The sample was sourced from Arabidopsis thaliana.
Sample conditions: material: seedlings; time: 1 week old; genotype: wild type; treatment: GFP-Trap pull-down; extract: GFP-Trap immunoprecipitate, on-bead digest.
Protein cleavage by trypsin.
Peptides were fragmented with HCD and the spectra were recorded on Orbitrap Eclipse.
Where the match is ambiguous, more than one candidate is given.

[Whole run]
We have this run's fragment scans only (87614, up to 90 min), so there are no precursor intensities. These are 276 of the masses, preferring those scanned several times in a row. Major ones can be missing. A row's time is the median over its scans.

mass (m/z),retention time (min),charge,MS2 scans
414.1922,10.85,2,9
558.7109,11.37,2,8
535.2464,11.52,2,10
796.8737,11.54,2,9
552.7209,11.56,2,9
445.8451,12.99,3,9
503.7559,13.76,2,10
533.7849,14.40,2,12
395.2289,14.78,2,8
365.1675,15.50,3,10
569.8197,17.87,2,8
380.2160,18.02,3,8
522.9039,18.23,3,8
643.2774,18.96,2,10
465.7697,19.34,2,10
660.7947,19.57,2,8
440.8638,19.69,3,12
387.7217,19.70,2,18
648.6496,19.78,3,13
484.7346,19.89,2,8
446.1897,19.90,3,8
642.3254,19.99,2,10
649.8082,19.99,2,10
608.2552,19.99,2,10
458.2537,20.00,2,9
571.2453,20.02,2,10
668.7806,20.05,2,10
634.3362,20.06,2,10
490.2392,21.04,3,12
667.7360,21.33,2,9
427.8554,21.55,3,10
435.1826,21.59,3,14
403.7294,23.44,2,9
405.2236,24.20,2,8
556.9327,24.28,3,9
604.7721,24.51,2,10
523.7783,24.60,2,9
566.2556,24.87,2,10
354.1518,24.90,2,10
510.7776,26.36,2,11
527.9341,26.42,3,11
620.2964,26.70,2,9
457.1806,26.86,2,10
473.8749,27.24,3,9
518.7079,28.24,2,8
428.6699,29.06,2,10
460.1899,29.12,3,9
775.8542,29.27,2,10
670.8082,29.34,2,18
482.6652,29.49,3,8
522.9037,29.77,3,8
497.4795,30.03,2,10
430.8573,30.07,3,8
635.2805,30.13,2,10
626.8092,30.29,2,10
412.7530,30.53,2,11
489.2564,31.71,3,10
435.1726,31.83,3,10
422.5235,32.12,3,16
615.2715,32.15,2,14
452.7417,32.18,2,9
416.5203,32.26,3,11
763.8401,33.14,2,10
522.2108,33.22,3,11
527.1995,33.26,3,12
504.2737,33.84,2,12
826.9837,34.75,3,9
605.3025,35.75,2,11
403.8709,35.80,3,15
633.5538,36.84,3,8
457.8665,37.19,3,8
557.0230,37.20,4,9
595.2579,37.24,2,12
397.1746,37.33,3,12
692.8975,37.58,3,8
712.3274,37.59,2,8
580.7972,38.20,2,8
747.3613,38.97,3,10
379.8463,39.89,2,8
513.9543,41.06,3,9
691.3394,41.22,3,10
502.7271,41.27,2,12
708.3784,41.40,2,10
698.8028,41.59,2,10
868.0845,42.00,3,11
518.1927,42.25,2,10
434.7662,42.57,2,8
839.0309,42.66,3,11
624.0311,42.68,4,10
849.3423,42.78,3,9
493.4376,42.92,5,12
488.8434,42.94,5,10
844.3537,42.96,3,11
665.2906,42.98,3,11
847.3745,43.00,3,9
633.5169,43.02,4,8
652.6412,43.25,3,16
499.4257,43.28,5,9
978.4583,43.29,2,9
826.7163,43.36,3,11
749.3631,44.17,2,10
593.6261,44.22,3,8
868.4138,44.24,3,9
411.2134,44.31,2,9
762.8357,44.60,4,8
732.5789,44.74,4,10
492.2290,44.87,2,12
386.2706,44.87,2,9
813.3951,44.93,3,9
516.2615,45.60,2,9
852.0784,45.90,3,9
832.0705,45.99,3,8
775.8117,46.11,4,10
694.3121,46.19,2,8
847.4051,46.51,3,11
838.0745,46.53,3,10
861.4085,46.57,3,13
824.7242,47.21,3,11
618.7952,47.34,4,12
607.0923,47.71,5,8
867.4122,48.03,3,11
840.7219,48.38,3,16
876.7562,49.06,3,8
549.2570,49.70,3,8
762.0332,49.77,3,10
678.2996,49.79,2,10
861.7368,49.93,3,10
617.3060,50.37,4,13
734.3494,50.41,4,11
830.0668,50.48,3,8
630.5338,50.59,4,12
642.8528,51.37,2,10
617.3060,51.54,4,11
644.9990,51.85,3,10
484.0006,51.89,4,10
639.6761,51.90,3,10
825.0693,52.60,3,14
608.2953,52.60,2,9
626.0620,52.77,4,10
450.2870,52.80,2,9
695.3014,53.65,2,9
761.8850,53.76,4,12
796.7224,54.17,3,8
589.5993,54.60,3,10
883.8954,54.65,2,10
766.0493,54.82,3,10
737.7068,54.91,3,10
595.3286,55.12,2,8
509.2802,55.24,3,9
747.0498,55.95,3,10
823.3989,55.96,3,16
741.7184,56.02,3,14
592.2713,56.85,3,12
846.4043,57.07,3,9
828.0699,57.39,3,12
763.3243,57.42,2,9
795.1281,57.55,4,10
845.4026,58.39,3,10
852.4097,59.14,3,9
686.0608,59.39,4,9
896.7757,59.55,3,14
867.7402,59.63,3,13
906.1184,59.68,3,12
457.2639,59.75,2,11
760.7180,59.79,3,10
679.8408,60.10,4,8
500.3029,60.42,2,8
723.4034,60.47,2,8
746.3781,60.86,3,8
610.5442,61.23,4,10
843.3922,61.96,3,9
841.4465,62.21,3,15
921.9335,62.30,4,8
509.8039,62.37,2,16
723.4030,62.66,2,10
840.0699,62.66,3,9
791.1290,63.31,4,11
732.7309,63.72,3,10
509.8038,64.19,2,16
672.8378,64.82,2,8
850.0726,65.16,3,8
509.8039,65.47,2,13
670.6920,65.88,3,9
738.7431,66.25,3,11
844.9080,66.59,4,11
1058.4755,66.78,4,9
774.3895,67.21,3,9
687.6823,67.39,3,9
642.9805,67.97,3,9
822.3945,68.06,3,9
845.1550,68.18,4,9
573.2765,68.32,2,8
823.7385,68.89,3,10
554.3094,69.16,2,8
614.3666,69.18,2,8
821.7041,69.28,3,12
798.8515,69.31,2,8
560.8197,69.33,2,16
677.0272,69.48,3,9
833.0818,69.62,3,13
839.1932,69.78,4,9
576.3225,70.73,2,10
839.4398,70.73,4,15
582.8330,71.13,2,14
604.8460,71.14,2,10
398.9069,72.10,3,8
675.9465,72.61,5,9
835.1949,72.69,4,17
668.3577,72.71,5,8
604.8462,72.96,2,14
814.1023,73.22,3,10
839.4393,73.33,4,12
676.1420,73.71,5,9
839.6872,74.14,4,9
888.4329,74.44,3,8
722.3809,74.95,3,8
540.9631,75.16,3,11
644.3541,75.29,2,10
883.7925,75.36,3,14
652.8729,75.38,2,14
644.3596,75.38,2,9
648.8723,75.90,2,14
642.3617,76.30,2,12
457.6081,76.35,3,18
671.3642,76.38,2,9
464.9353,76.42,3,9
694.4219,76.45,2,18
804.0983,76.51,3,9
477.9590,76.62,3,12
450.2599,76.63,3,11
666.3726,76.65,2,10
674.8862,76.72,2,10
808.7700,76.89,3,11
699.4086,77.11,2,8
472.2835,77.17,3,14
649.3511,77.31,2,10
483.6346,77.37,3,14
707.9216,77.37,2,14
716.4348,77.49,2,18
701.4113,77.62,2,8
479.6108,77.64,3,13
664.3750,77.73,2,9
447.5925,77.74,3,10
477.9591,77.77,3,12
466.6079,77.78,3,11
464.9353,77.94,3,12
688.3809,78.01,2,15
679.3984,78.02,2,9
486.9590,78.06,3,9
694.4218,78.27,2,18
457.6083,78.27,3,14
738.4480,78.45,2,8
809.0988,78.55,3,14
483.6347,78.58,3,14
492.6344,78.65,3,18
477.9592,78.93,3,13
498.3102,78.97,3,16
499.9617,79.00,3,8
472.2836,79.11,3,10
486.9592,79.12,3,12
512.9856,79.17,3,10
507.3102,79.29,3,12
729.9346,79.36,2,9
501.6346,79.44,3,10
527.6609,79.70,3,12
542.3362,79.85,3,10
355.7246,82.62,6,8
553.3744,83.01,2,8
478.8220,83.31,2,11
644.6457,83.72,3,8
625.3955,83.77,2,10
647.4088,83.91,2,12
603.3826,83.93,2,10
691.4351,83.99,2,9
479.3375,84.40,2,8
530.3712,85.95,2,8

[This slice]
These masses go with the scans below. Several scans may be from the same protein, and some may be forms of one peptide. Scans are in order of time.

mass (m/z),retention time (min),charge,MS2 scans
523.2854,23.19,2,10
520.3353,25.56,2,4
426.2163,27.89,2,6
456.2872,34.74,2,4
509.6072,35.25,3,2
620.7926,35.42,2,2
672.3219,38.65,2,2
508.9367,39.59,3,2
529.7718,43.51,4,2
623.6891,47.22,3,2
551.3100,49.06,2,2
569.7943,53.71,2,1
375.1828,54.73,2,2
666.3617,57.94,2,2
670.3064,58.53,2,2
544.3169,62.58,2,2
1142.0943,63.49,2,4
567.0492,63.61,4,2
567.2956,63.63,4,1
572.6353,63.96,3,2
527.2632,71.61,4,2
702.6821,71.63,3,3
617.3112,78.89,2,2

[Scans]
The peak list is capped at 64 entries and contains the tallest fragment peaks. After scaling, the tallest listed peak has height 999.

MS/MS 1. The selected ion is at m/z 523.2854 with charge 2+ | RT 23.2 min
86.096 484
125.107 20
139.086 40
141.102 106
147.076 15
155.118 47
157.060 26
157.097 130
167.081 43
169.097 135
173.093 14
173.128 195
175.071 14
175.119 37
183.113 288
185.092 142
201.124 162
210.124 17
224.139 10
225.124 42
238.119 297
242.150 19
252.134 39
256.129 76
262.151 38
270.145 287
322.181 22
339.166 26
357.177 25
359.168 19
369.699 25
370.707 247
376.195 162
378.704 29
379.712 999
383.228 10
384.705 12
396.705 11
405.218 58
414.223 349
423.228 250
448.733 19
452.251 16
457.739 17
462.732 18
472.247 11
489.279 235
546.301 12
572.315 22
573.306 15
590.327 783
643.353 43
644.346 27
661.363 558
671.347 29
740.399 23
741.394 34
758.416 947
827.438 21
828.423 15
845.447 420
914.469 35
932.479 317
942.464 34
Fragment annotation: 175.12 y1 +R, 262.15 y2 +S, 376.20 y3 +N, 489.28 y4 +L, 590.33 y5 +T, 661.36 y6 +A, 758.42 y7 +P, 379.71 y7(2+), 845.45 y8 +S, 423.23 y8(2+), 932.48 y9 +S, 201.12 b2 +LS, 359.17 y3-NH3, 472.25 y4-NH3, 572.32 y5-H2O, 643.35 y6-H2O, 322.18 y6-H2O(2+), 740.40 y7-H2O, 741.39 y7-NH3, 370.71 y7-H2O(2+), 827.44 y8-H2O, 828.42 y8-NH3, 414.22 y8-H2O(2+), 914.47 y9-H2O, 457.74 y9-H2O(2+), 183.11 b2-H2O, 270.15 b3-H2O, 173.13 a2, 141.10 internal PA-CO, 147.08 internal SS-CO, 157.06 internal SS-H2O, 157.10 internal SP-CO, 167.08 internal SP-H2O, 169.10 internal PA, 173.09 internal AT, 175.07 internal SS, 185.09 internal SP, 238.12 internal SPA-H2O, 256.13 internal SPA, 357.18 internal SPAT, 383.23 internal PATL, 86.10 imm L/I
Proposed peptide: LSSPATLNSR
Conf.: 0.99

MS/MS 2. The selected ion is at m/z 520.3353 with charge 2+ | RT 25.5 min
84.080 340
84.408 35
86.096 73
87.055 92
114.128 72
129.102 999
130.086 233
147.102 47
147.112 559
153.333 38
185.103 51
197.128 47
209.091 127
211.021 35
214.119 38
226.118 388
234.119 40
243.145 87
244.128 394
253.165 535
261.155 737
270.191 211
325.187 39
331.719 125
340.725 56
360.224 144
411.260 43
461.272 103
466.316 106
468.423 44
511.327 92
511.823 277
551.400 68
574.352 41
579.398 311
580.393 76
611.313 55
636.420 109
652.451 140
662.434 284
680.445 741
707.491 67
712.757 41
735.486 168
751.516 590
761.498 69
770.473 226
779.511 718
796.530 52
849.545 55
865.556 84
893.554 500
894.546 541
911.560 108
Fragment annotation: 147.11 y1 +K, 261.16 y2 +N, 360.22 y3 +V, 461.27 y4 +T, 574.35 y5 +L, 770.47 y7 +PV, 270.19 b2 +IR, 466.32 b4 +PV, 579.40 b5 +L, 680.45 b6 +T, 340.73 b6(2+), 779.51 b7 +V, 893.55 b8 +N, 129.10 y1-H2O, 130.09 y1-NH3, 243.15 y2-H2O, 244.13 y2-NH3, 253.17 b2-NH3, 662.43 b6-H2O, 331.72 b6-H2O(2+), 761.50 b7-H2O, 551.40 a5, 652.45 a6, 751.52 a7, 865.56 a8, 511.33 prec-H2O(2+), 511.82 prec-NH3(2+), 197.13 internal PV, 214.12 internal VN, 411.26 internal PVLT, 84.08 imm K-NH3, 86.10 imm L/I, 87.06 imm N
Proposed peptide: IRPVLTVNK
Conf.: 0.99

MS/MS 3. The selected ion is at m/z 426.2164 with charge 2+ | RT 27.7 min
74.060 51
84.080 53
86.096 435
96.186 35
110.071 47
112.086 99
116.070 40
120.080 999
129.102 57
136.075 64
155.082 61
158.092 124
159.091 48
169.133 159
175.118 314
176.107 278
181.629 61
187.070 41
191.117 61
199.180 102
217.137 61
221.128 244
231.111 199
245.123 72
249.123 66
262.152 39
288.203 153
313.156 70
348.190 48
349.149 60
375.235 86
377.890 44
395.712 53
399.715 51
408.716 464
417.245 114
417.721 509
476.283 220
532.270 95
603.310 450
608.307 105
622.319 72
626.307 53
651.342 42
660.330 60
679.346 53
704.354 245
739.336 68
Fragment annotation: 175.12 y1 +R, 288.20 y2 +L, 417.25 y3 +E, 532.27 y4 +D, 603.31 y5 +A, 704.35 y6 +T, 249.12 b2 +FT, 158.09 y1-NH3, 231.11 b2-H2O, 221.13 a2, 187.07 internal AD, 74.06 imm T, 86.10 imm L/I, 112.09 imm R-NH3, 120.08 imm F
Proposed peptide: FTADELR
Conf.: 0.99

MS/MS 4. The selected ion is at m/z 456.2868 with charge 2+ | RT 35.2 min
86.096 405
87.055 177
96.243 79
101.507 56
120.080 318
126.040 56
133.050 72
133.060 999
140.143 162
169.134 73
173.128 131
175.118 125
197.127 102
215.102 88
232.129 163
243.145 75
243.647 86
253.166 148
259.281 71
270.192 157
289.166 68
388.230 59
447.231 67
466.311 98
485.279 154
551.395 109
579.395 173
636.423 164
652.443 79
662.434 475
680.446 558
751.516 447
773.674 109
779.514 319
Compared with scan 2, the neutral mass is about 128.10 Da lighter. Recurring here: that scan's b2, b4, b5, b6 and b7. Moved by the same mass: scan 2's y2 to 133.06 (y1 here), y3 to 232.13 (y2 here).
Fragment annotation: 133.06 y1 +N, 232.13 y2 +V, 270.19 b2 +IR, 466.31 b4 +PV, 579.40 b5 +L, 680.45 b6 +T, 779.51 b7 +V, 215.10 y2-NH3, 253.17 b2-NH3, 662.43 b6-H2O, 751.52 a7, 169.13 internal PV-CO, 197.13 internal PV, 86.10 imm L/I, 87.06 imm N
Proposed peptide: IRPVLTVN
Conf.: 0.99

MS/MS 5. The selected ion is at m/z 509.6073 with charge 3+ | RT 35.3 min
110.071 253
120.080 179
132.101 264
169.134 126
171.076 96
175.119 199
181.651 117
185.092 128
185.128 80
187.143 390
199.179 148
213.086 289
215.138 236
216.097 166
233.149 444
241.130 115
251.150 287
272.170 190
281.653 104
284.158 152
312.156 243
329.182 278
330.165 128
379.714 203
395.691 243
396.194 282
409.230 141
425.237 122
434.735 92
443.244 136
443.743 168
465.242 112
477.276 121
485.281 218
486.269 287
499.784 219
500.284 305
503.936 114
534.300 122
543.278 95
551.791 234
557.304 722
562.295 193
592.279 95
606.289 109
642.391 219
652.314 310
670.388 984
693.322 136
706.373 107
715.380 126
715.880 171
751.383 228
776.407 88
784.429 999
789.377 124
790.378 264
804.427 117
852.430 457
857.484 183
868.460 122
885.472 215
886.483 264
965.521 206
Fragment annotation: 175.12 y1 +R, 272.17 y2 +P, 409.23 y3 +H, 652.31 y5 +NE, 751.38 y6 +V, 852.43 y7 +T, 965.52 y8 +L, 551.79 y9(2+) +H, 715.38 y12(2+) +DVL, 213.09 b2 +PD, 312.16 b3 +V, 425.24 b4 +L, 562.30 b5 +H, 281.65 b5(2+), 543.28 y9-NH3(2+), 706.37 y12-H2O(2+), 379.71 b7-H2O(2+), 857.48 b8-H2O, 486.27 b9-H2O(2+), 185.09 a2, 284.16 a3, 534.30 a5, 503.94 prec-NH3(3+), 465.24 internal DVLH, 110.07 imm H, 715.88 y12(2+)+i
Proposed peptide: PDVLHLTVNEHPR
Conf.: 0.99

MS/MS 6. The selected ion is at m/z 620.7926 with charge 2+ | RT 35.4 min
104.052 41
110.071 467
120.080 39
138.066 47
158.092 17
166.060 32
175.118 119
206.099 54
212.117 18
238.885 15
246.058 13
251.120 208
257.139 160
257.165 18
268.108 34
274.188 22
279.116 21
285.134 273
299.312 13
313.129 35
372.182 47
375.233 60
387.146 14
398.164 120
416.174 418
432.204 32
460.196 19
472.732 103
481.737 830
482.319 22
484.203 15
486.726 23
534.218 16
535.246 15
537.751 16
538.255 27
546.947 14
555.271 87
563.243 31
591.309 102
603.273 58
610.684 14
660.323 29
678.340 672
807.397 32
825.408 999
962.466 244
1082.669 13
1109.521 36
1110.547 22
Fragment annotation: 175.12 y1 +R, 274.19 y2 +V, 375.23 y3 +T, 591.31 y5 +SE, 678.34 y6 +S, 825.41 y7 +F, 962.47 y8 +H, 481.74 y8(2+), 555.27 y9(2+) +F, 279.12 b2 +MF, 416.17 b3 +H, 563.24 b4 +F, 484.20 b8(2+), 158.09 y1-NH3, 807.40 y7-H2O, 472.73 y8-H2O(2+), 398.16 b3-H2O, 251.12 a2, 535.25 a4, 257.14 internal FH-CO, 285.13 internal FH, 432.20 internal FHF, 104.05 imm M, 110.07 imm H, 120.08 imm F
Proposed peptide: MFHFSSETVR
Conf.: 0.99

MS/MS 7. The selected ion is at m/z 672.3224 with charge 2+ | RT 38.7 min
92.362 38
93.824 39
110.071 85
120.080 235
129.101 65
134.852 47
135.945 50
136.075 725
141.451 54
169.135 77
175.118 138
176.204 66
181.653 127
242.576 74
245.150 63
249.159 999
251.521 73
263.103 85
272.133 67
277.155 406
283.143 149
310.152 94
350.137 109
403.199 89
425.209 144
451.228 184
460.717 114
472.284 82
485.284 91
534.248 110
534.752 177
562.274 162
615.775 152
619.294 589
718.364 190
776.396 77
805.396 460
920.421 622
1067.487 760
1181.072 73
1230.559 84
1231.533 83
Fragment annotation: 175.12 y1 +R, 425.21 y3 +YS, 562.27 y4 +H, 619.29 y5 +G, 310.15 y5(2+), 718.36 y6 +V, 805.40 y7 +S, 403.20 y7(2+), 920.42 y8 +D, 460.72 y8(2+), 1067.49 y9 +F, 534.25 y9(2+), 1230.56 y10 +Y, 615.78 y10(2+), 277.16 b2 +LY, 249.16 a2, 263.10 internal FD, 350.14 internal FDS, 110.07 imm H, 120.08 imm F, 136.08 imm Y
Proposed peptide: LYFDSVGHYSR
Conf.: 0.99

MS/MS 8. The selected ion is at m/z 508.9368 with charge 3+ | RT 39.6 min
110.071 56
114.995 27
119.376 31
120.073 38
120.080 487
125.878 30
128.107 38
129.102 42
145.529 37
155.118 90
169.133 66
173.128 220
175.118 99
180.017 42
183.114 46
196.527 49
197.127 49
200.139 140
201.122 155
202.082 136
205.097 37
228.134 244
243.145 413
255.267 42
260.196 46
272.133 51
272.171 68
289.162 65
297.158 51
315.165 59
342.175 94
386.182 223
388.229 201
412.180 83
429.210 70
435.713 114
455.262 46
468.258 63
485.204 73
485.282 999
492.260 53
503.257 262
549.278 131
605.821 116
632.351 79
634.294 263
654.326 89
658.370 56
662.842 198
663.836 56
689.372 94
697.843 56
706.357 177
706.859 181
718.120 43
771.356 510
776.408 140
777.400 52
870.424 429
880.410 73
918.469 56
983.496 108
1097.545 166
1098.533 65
Fragment annotation: 175.12 y1 +R, 272.17 y2 +P, 503.26 y5 +GSS, 634.29 y6 +M, 771.36 y7 +H, 386.18 y7(2+), 870.42 y8 +V, 435.71 y8(2+), 983.50 y9 +I, 492.26 y9(2+), 1097.55 y10 +N, 549.28 y10(2+), 605.82 y11(2+) +L, 662.84 y12(2+) +N, 706.36 y13(2+) +S, 201.12 b2 +LS, 315.17 b3 +N, 342.18 y3-NH3, 429.21 y4-NH3, 654.33 y12-NH3(2+), 697.84 y13-NH3(2+), 183.11 b2-H2O, 297.16 b3-H2O, 173.13 a2, 200.14 internal NL-CO, 202.08 internal SN, 228.13 internal NL, 455.26 internal NLNI, 110.07 imm H, 706.86 y13(2+)+i
Proposed peptide: LSNLNIVHMGSSPR
Conf.: 0.99

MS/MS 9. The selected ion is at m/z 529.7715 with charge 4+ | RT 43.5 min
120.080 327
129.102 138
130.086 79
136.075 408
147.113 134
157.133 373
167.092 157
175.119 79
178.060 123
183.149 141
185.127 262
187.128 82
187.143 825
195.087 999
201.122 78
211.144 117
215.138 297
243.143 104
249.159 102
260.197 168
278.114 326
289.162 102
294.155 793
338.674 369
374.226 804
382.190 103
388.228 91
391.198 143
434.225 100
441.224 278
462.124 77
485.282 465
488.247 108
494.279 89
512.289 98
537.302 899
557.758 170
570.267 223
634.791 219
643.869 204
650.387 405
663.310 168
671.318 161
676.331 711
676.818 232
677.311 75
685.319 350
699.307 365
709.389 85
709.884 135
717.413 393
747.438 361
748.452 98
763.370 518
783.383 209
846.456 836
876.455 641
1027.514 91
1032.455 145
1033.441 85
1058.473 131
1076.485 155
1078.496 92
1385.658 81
Fragment annotation: 147.11 y1 +K, 260.20 y2 +I, 537.30 y4 +YN, 650.39 y5 +L, 747.44 y6 +P, 374.23 y6(2+), 643.87 y11(2+), 709.39 y12(2+) +M, 195.09 b2 +GH, 294.16 b3 +V, 441.22 b4 +F, 570.27 b5 +E, 699.31 b6 +E, 557.76 b9(2+) +MQR, 634.79 b11(2+) +PG, 685.32 b12(2+) +T, 129.10 y1-H2O, 130.09 y1-NH3, 167.09 a2, 671.32 a6, 183.15 internal PL-CO, 211.14 internal PL, 278.11 internal YN, 391.20 internal LYN, 488.25 internal PLYN, 120.08 imm F, 136.08 imm Y
Proposed peptide: GHVFEEMQRPGTPLYNIK
Conf.: 0.99

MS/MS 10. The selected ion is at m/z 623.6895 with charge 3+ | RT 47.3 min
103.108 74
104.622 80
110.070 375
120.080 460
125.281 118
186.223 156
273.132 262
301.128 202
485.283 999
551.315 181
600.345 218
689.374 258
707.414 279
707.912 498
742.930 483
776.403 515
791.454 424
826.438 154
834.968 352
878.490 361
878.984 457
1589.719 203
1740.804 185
Fragment annotation: 600.35 y11(2+), 707.41 y13(2+) +TL, 742.93 y14(2+) +A, 791.45 y15(2+) +P, 834.97 y16(2+) +S, 878.49 y17(2+) +S, 878.98 y17(2+)+i
Proposed peptide: LSSPATLNSRVATVSLPR
Conf.: 0.90

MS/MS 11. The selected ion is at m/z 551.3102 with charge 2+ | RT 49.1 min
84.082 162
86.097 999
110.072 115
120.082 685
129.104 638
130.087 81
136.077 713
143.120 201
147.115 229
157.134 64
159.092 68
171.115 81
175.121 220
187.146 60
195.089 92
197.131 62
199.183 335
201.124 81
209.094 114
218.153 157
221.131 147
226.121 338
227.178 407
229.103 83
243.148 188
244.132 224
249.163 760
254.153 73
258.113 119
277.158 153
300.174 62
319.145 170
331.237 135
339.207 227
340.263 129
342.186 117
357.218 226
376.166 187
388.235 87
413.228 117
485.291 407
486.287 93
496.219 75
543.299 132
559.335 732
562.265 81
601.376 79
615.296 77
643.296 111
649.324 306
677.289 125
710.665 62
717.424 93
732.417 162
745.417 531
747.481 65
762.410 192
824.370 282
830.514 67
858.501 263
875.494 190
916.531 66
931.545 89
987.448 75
Fragment annotation: 147.12 y1 +K, 218.15 y2 +A, 331.24 y3 +L, 559.34 y5 +PM, 745.42 y6 +W, 858.50 y7 +L, 244.13 b2 +DK, 357.22 b3 +L, 543.30 b4 +W, 129.10 y1-H2O, 130.09 y1-NH3, 201.12 y2-NH3, 485.29 y8-NH3(2+), 226.12 b2-H2O, 339.21 b3-H2O, 342.19 internal PML, 413.23 internal PMLA, 84.08 imm K-NH3, 86.10 imm L/I, 159.09 imm W
Proposed peptide: DKLWPMLAK
Conf.: 0.99

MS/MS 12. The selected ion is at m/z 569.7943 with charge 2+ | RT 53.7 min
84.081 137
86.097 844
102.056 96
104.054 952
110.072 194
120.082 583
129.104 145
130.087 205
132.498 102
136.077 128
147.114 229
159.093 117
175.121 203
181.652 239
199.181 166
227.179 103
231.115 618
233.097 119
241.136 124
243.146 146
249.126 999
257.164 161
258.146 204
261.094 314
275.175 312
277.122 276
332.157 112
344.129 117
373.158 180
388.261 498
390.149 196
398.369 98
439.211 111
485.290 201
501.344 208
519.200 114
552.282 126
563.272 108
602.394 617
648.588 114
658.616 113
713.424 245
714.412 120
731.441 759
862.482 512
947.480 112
Fragment annotation: 147.11 y1 +K, 275.18 y2 +Q, 388.26 y3 +L, 501.34 y4 +L, 602.39 y5 +T, 731.44 y6 +E, 862.48 y7 +M, 277.12 b2 +EF, 129.10 y1-H2O, 130.09 y1-NH3, 257.16 y2-H2O, 258.15 y2-NH3, 713.42 y6-H2O, 714.41 y6-NH3, 390.15 b3-H2O, 519.20 b4-H2O, 102.06 a1, 249.13 a2, 199.18 internal LL-CO, 227.18 internal LL, 233.10 internal ME-CO, 261.09 internal ME, 84.08 imm K-NH3, 86.10 imm L/I, 104.05 imm M, 120.08 imm F
Proposed peptide: EFMETLLQK
Conf.: 0.99

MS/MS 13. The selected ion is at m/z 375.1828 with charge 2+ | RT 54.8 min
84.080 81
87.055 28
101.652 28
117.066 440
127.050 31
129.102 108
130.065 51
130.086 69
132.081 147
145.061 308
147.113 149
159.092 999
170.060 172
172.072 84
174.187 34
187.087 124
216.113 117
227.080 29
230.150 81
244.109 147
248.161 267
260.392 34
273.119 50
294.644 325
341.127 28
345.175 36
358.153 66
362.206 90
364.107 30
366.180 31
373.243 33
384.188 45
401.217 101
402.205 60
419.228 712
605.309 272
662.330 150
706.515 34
Fragment annotation: 147.11 y1 +K, 248.16 y2 +T, 362.21 y3 +N, 419.23 y4 +G, 605.31 y5 +W, 662.33 y6 +G, 145.06 b2 +SG, 129.10 y1-H2O, 130.09 y1-NH3, 230.15 y2-H2O, 345.18 y3-NH3, 401.22 y4-H2O, 402.21 y4-NH3, 294.64 y5-NH3(2+), 127.05 b2-H2O, 117.07 a2, 366.18 prec-H2O(2+), 172.07 internal GN, 216.11 internal GW-CO, 244.11 internal GW, 273.12 internal GNT, 358.15 internal WGN, 84.08 imm K-NH3, 87.06 imm N, 159.09 imm W
Proposed peptide: SGWGNTK
Conf.: 0.99

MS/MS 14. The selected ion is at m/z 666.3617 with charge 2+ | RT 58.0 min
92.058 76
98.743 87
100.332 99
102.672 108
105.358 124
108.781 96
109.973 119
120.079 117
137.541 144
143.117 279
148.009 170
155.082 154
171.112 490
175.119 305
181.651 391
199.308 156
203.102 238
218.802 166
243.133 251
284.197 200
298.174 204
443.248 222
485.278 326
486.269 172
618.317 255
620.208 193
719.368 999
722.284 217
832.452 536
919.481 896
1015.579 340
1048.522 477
Fragment annotation: 175.12 y1 +R, 618.32 y5, 719.37 y6 +T, 832.45 y7 +I, 919.48 y8 +S, 1048.52 y9 +E, 171.11 b2 +GL, 284.20 b3 +L, 143.12 a2, 243.13 internal LE, 443.25 internal LLES
Proposed peptide: GLLESITSENLR
Conf.: 0.99

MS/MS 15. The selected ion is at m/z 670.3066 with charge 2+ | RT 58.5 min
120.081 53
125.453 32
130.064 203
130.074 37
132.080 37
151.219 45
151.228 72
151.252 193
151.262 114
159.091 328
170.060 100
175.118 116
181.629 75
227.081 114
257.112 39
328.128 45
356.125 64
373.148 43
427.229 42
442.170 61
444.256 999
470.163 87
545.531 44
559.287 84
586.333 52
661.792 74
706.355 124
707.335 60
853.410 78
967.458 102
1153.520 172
Fragment annotation: 175.12 y1 +R, 444.26 y4 +PAT, 559.29 y5 +D, 706.36 y6 +F, 853.41 y7 +F, 967.46 y8 +N, 1153.52 y10 +GE, 373.15 b3 +WGE, 427.23 y4-NH3, 470.16 b4-NH3, 661.79 prec-NH3(2+), 120.08 imm F, 159.09 imm W
Proposed peptide: WGENFFDPATR
Conf.: 0.99

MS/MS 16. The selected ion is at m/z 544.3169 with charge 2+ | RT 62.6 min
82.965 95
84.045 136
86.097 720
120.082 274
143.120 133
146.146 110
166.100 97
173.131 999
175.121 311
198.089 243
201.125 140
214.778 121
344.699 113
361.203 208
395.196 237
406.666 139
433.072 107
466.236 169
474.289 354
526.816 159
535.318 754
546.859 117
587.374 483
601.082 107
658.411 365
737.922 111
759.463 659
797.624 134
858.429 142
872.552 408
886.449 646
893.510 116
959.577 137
Fragment annotation: 175.12 y1 +R, 361.20 y2 +W, 474.29 y3 +I, 587.37 y4 +L, 658.41 y5 +A, 759.46 y6 +T, 872.55 y7 +L, 959.58 y8 +S, 198.09 b2-H2O, 535.32 prec-H2O(2+), 173.13 internal SL-CO, 201.13 internal SL, 84.05 imm Q-NH3, 86.10 imm L/I
Proposed peptide: QSLTALIWR
Conf.: 0.99

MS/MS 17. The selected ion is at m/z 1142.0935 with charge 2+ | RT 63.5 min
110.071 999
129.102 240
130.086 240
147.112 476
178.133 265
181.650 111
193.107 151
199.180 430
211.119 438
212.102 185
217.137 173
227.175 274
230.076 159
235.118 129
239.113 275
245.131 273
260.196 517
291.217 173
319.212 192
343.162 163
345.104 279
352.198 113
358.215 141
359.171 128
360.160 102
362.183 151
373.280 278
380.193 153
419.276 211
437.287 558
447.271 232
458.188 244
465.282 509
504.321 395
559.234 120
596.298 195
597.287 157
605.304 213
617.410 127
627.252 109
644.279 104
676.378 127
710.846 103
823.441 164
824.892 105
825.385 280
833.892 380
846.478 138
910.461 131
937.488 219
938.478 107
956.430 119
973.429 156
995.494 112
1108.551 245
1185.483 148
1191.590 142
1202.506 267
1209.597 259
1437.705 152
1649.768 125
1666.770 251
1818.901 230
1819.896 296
Fragment annotation: 147.11 y1 +K, 260.20 y2 +I, 373.28 y3 +L, 504.32 y4 +M, 617.41 y5 +I, 846.48 y7 +ND, 1818.90 y16, 227.18 b2 +II, 465.28 b4 +TH, 676.38 b6 +PN, 823.44 b7 +F, 937.49 b8 +N, 1108.55 b10 +GN, 1209.60 b11 +T, 605.30 b11(2+), 1437.71 b13 +LD, 1666.77 b15 +ND, 833.89 b15(2+), 129.10 y1-H2O, 130.09 y1-NH3, 447.27 b4-H2O, 1191.59 b11-H2O, 596.30 b11-H2O(2+), 710.85 b13-NH3(2+), 1649.77 b15-NH3, 824.89 b15-H2O(2+), 825.39 b15-NH3(2+), 199.18 a2, 437.29 a4, 211.12 internal TH-CO, 212.10 internal PN, 217.14 internal IM-CO, 230.08 internal DN, 235.12 internal HP, 239.11 internal TH, 245.13 internal IM, 343.16 internal LDN, 345.10 internal DND, 352.20 internal ITH, 358.22 internal IML, 359.17 internal PNF, 360.16 internal DIM, 458.19 internal LDND, 644.28 internal PNFNGN, 110.07 imm H, 1819.90 y16+i
Proposed peptide: IITHPNFNGNTLDNDIMLIK
Conf.: 0.99

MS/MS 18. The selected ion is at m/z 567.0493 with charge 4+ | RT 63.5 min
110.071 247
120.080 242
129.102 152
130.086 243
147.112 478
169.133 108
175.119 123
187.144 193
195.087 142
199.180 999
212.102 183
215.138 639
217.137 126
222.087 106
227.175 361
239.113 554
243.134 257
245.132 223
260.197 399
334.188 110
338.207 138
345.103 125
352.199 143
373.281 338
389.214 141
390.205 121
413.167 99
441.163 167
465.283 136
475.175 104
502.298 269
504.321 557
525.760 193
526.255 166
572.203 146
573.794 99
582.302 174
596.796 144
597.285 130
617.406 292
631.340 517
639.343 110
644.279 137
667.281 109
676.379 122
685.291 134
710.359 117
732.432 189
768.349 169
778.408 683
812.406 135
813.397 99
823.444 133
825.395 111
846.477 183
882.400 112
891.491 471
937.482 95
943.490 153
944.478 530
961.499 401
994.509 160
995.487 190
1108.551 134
Against scan 17, the neutral mass is about 18.00 Da lighter. The peaks in common include that scan's b8, b10, y1, y2, y3, y4, y5 and y7.
Fragment annotation: 147.11 y1 +K, 260.20 y2 +I, 373.28 y3 +L, 187.14 y3(2+), 504.32 y4 +M, 617.41 y5 +I, 732.43 y6 +D, 846.48 y7 +N, 961.50 y8 +D, 227.18 b2 +II, 465.28 b4 +TH, 676.38 b6 +PN, 823.44 b7 +F, 937.48 b8 +N, 994.51 b9 +G, 1108.55 b10 +N, 710.36 b13(2+) +T[Dehydrated]LD, 129.10 y1-H2O, 130.09 y1-NH3, 943.49 y8-H2O, 944.48 y8-NH3, 199.18 a2, 212.10 internal PN, 215.14 internal IT, 217.14 internal IM-CO, 239.11 internal TH, 245.13 internal IM, 334.19 internal ITH-H2O, 345.10 internal DND, 352.20 internal ITH, 644.28 internal PNFNGN, 110.07 imm H, 120.08 imm F
Proposed peptide: IITHPNFNGNT[Dehydrated]LDNDIMLIK
Conf.: 0.85

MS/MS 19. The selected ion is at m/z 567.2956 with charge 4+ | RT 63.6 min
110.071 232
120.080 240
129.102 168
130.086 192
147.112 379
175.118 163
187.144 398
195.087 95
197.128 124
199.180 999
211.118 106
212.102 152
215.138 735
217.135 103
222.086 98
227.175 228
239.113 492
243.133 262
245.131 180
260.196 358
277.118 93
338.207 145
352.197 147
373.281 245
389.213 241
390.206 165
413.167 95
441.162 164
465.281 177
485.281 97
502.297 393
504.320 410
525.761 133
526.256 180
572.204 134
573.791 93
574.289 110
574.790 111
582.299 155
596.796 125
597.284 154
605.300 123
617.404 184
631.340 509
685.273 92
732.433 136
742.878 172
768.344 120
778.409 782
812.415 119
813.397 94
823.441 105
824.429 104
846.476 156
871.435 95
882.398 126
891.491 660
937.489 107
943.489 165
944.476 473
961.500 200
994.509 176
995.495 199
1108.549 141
Fragment annotation: no assignments
Proposed peptide: unidentified

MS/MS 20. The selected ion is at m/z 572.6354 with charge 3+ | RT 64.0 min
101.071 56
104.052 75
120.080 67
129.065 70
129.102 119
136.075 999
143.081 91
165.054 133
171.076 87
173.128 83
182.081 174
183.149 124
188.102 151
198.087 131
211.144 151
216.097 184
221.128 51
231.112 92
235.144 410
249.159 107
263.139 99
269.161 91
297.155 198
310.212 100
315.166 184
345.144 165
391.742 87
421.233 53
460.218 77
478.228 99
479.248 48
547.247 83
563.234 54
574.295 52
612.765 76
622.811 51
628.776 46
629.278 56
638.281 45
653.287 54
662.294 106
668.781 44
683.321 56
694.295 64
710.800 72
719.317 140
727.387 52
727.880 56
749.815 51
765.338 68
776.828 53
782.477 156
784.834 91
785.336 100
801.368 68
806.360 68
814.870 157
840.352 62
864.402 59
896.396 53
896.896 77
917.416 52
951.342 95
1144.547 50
Fragment annotation: 421.23 y3 +HHK, 683.32 y5 +FD, 917.42 y7 +SF, 1144.55 y9 +VQ, 727.39 y12(2+) +PLV, 263.14 b2 +YV, 129.10 y1-H2O, 235.14 a2, 297.16 internal VQS-H2O, 310.21 internal VPL, 315.17 internal VQS, 101.07 imm Q, 120.08 imm F, 136.08 imm Y
Proposed peptide: YVPLVVQSFFDHHK
Conf.: 0.90

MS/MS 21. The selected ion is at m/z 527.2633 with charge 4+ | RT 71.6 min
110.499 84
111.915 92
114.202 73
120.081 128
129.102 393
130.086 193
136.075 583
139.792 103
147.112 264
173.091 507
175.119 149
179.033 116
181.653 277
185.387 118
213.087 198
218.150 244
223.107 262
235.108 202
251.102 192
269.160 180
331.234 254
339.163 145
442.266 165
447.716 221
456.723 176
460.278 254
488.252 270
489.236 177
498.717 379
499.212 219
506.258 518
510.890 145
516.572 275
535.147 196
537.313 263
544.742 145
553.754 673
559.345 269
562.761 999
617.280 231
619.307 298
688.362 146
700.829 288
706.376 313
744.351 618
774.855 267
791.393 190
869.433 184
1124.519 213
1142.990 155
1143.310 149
Fragment annotation: 147.11 y1 +K, 218.15 y2 +A, 331.23 y3 +L, 460.28 y4 +E, 559.35 y5 +V, 456.72 y8(2+) +LSD[Cation:Ca], 1124.52 y10 +PD, 562.76 y10(2+), 619.31 y11(2+) +L, 700.83 y12(2+) +Y, 744.35 y13(2+) +S, 506.26 b4, 706.38 b6 +LS, 869.43 b7 +Y, 129.10 y1-H2O, 130.09 y1-NH3, 442.27 y4-H2O, 447.72 y8-H2O(2+), 553.75 y10-H2O(2+), 488.25 b4-H2O, 489.24 b4-NH3, 688.36 b6-H2O, 213.09 internal PD, 223.11 internal SY-CO, 251.10 internal SY, 120.08 imm F, 136.08 imm Y
Proposed peptide: KFETLSYLPDLSDVELAK, carrying a calcium ion in place of two protons (+37.947 Da) at an undetermined site
Conf.: 0.90

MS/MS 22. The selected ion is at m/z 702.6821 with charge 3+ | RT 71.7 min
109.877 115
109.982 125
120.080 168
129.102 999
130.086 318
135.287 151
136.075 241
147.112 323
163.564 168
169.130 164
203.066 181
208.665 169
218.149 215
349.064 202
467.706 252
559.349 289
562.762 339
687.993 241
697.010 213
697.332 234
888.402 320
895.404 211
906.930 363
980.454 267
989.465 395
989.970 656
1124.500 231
Fragment annotation: 147.11 y1 +K, 218.15 y2 +A, 559.35 y5 +VEL, 1124.50 y10, 562.76 y10(2+), 989.47 y17(2+), 888.40 b15(2+), 980.45 b17(2+) +LA, 129.10 y1-H2O, 130.09 y1-NH3, 906.93 y16-H2O(2+), 697.01 prec-NH3(3+), 203.07 internal SD, 120.08 imm F, 136.08 imm Y, 989.97 y17(2+)+i
Proposed peptide: KFETLSYLPDLSDVELAK + a calcium ion in place of two protons (+37.947 Da) (site open)
Conf.: 0.40

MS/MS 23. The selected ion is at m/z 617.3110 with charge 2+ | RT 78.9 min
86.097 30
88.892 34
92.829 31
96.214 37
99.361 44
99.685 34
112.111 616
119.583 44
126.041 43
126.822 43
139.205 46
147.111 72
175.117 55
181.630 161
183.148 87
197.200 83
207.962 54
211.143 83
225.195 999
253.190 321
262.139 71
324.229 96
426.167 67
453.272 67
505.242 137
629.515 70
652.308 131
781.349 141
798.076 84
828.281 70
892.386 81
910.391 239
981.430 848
Fragment annotation: 147.11 y1 +K, 262.14 y2 +D, 505.24 y4 +GW, 652.31 y5 +F, 781.35 y6 +E, 910.39 y7 +E, 981.43 y8 +A, 253.19 b2 +[Delta:H(2)C(2)]-IL, 324.23 b3 +A, 453.27 b4 +E, 892.39 y7-H2O, 112.11 a1, 225.20 a2, 86.10 imm L/I
Proposed peptide: [Delta:H(2)C(2)]-ILAEEFGWDK
Conf.: 0.85

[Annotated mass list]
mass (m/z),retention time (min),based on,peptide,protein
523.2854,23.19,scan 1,LSSPATLNSR,"Trypsin (P00761) of Sus scrofa, a contaminant"
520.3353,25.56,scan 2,IRPVLTVNK,LOS1
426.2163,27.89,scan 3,FTADELR,LOS1
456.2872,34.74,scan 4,IRPVLTVN,LOS1
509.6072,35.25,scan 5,PDVLHLTVNEHPR,NIT1
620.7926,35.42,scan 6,MFHFSSETVR,hypothetical protein (A0A7G2FD53)
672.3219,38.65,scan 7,LYFDSVGHYSR,NIT1 (or a close relative)
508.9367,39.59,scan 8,LSNLNIVHMGSSPR,hypothetical protein (A0A7G2FD53)
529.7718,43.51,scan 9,GHVFEEMQRPGTPLYNIK,LOS1
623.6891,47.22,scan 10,LSSPATLNSRVATVSLPR,"Trypsin (P00761) of Sus scrofa, a contaminant"
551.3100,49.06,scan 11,DKLWPMLAK,LOS1
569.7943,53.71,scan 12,EFMETLLQK,hypothetical protein (A0A7G2FD53)
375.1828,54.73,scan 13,SGWGNTK,"Trypsin (P00761) of Sus scrofa, a contaminant"
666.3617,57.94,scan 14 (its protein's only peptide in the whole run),GLLESITSENLR,EMB2768 (rests on one peptide)
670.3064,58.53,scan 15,WGENFFDPATR,LOS1
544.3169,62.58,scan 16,QSLTALIWR,hypothetical protein (A0A7G2FD53)
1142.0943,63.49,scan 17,IITHPNFNGNTLDNDIMLIK,"Trypsin (P00761) of Sus scrofa, a contaminant"
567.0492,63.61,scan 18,IITHPNFNGNT[Dehydrated]LDNDIMLIK,"Trypsin (P00761) of Sus scrofa, a contaminant"
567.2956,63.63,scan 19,unknown,-
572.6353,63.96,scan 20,YVPLVVQSFFDHHK,hypothetical protein (A0A7G2FD53)
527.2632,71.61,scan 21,KFETLSYLPDLSDVELAK + a calcium ion in place of two protons (+37.947 Da) (site open),RBCS-2B (or a close relative)
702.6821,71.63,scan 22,KFETLSYLPDLSDVELAK + a calcium ion in place of two protons (+37.947 Da) (site open) (only a guess),"RBCS-2B (or a close relative), if the peptide is right"
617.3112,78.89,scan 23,[Delta:H(2)C(2)]-ILAEEFGWDK,LOS1

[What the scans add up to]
- Scans 1, 10, 13, 17 and 18: 4 peptides of Trypsin (P00761, Sus scrofa), a common contaminant. These scans cover residues 78-115 and 127-133 of its 231 residues.
- Scans 2, 3, 4, 9, 11, 15 and 23: 7 peptides of Elongation factor 2 (LOS1, Q9ASR1). These scans cover residues 4-10, 151-159, 245-255, 292-300, 619-628 and 753-770 of its 843 residues.
- Scans 5 and 7: 2 peptides of Nitrilase 1 (NIT1, P32961). These scans cover residues 305-328 of its 346 residues. 1 of the peptides could also come from a close relative.
- Scans 6, 8, 12, 16 and 20: 5 peptides of hypothetical protein (AT9943_LOCUS18608, A0A7G2FD53). These scans cover residues 130-143, 513-521, 693-702, 721-729 and 1190-1203 of its 1271 residues.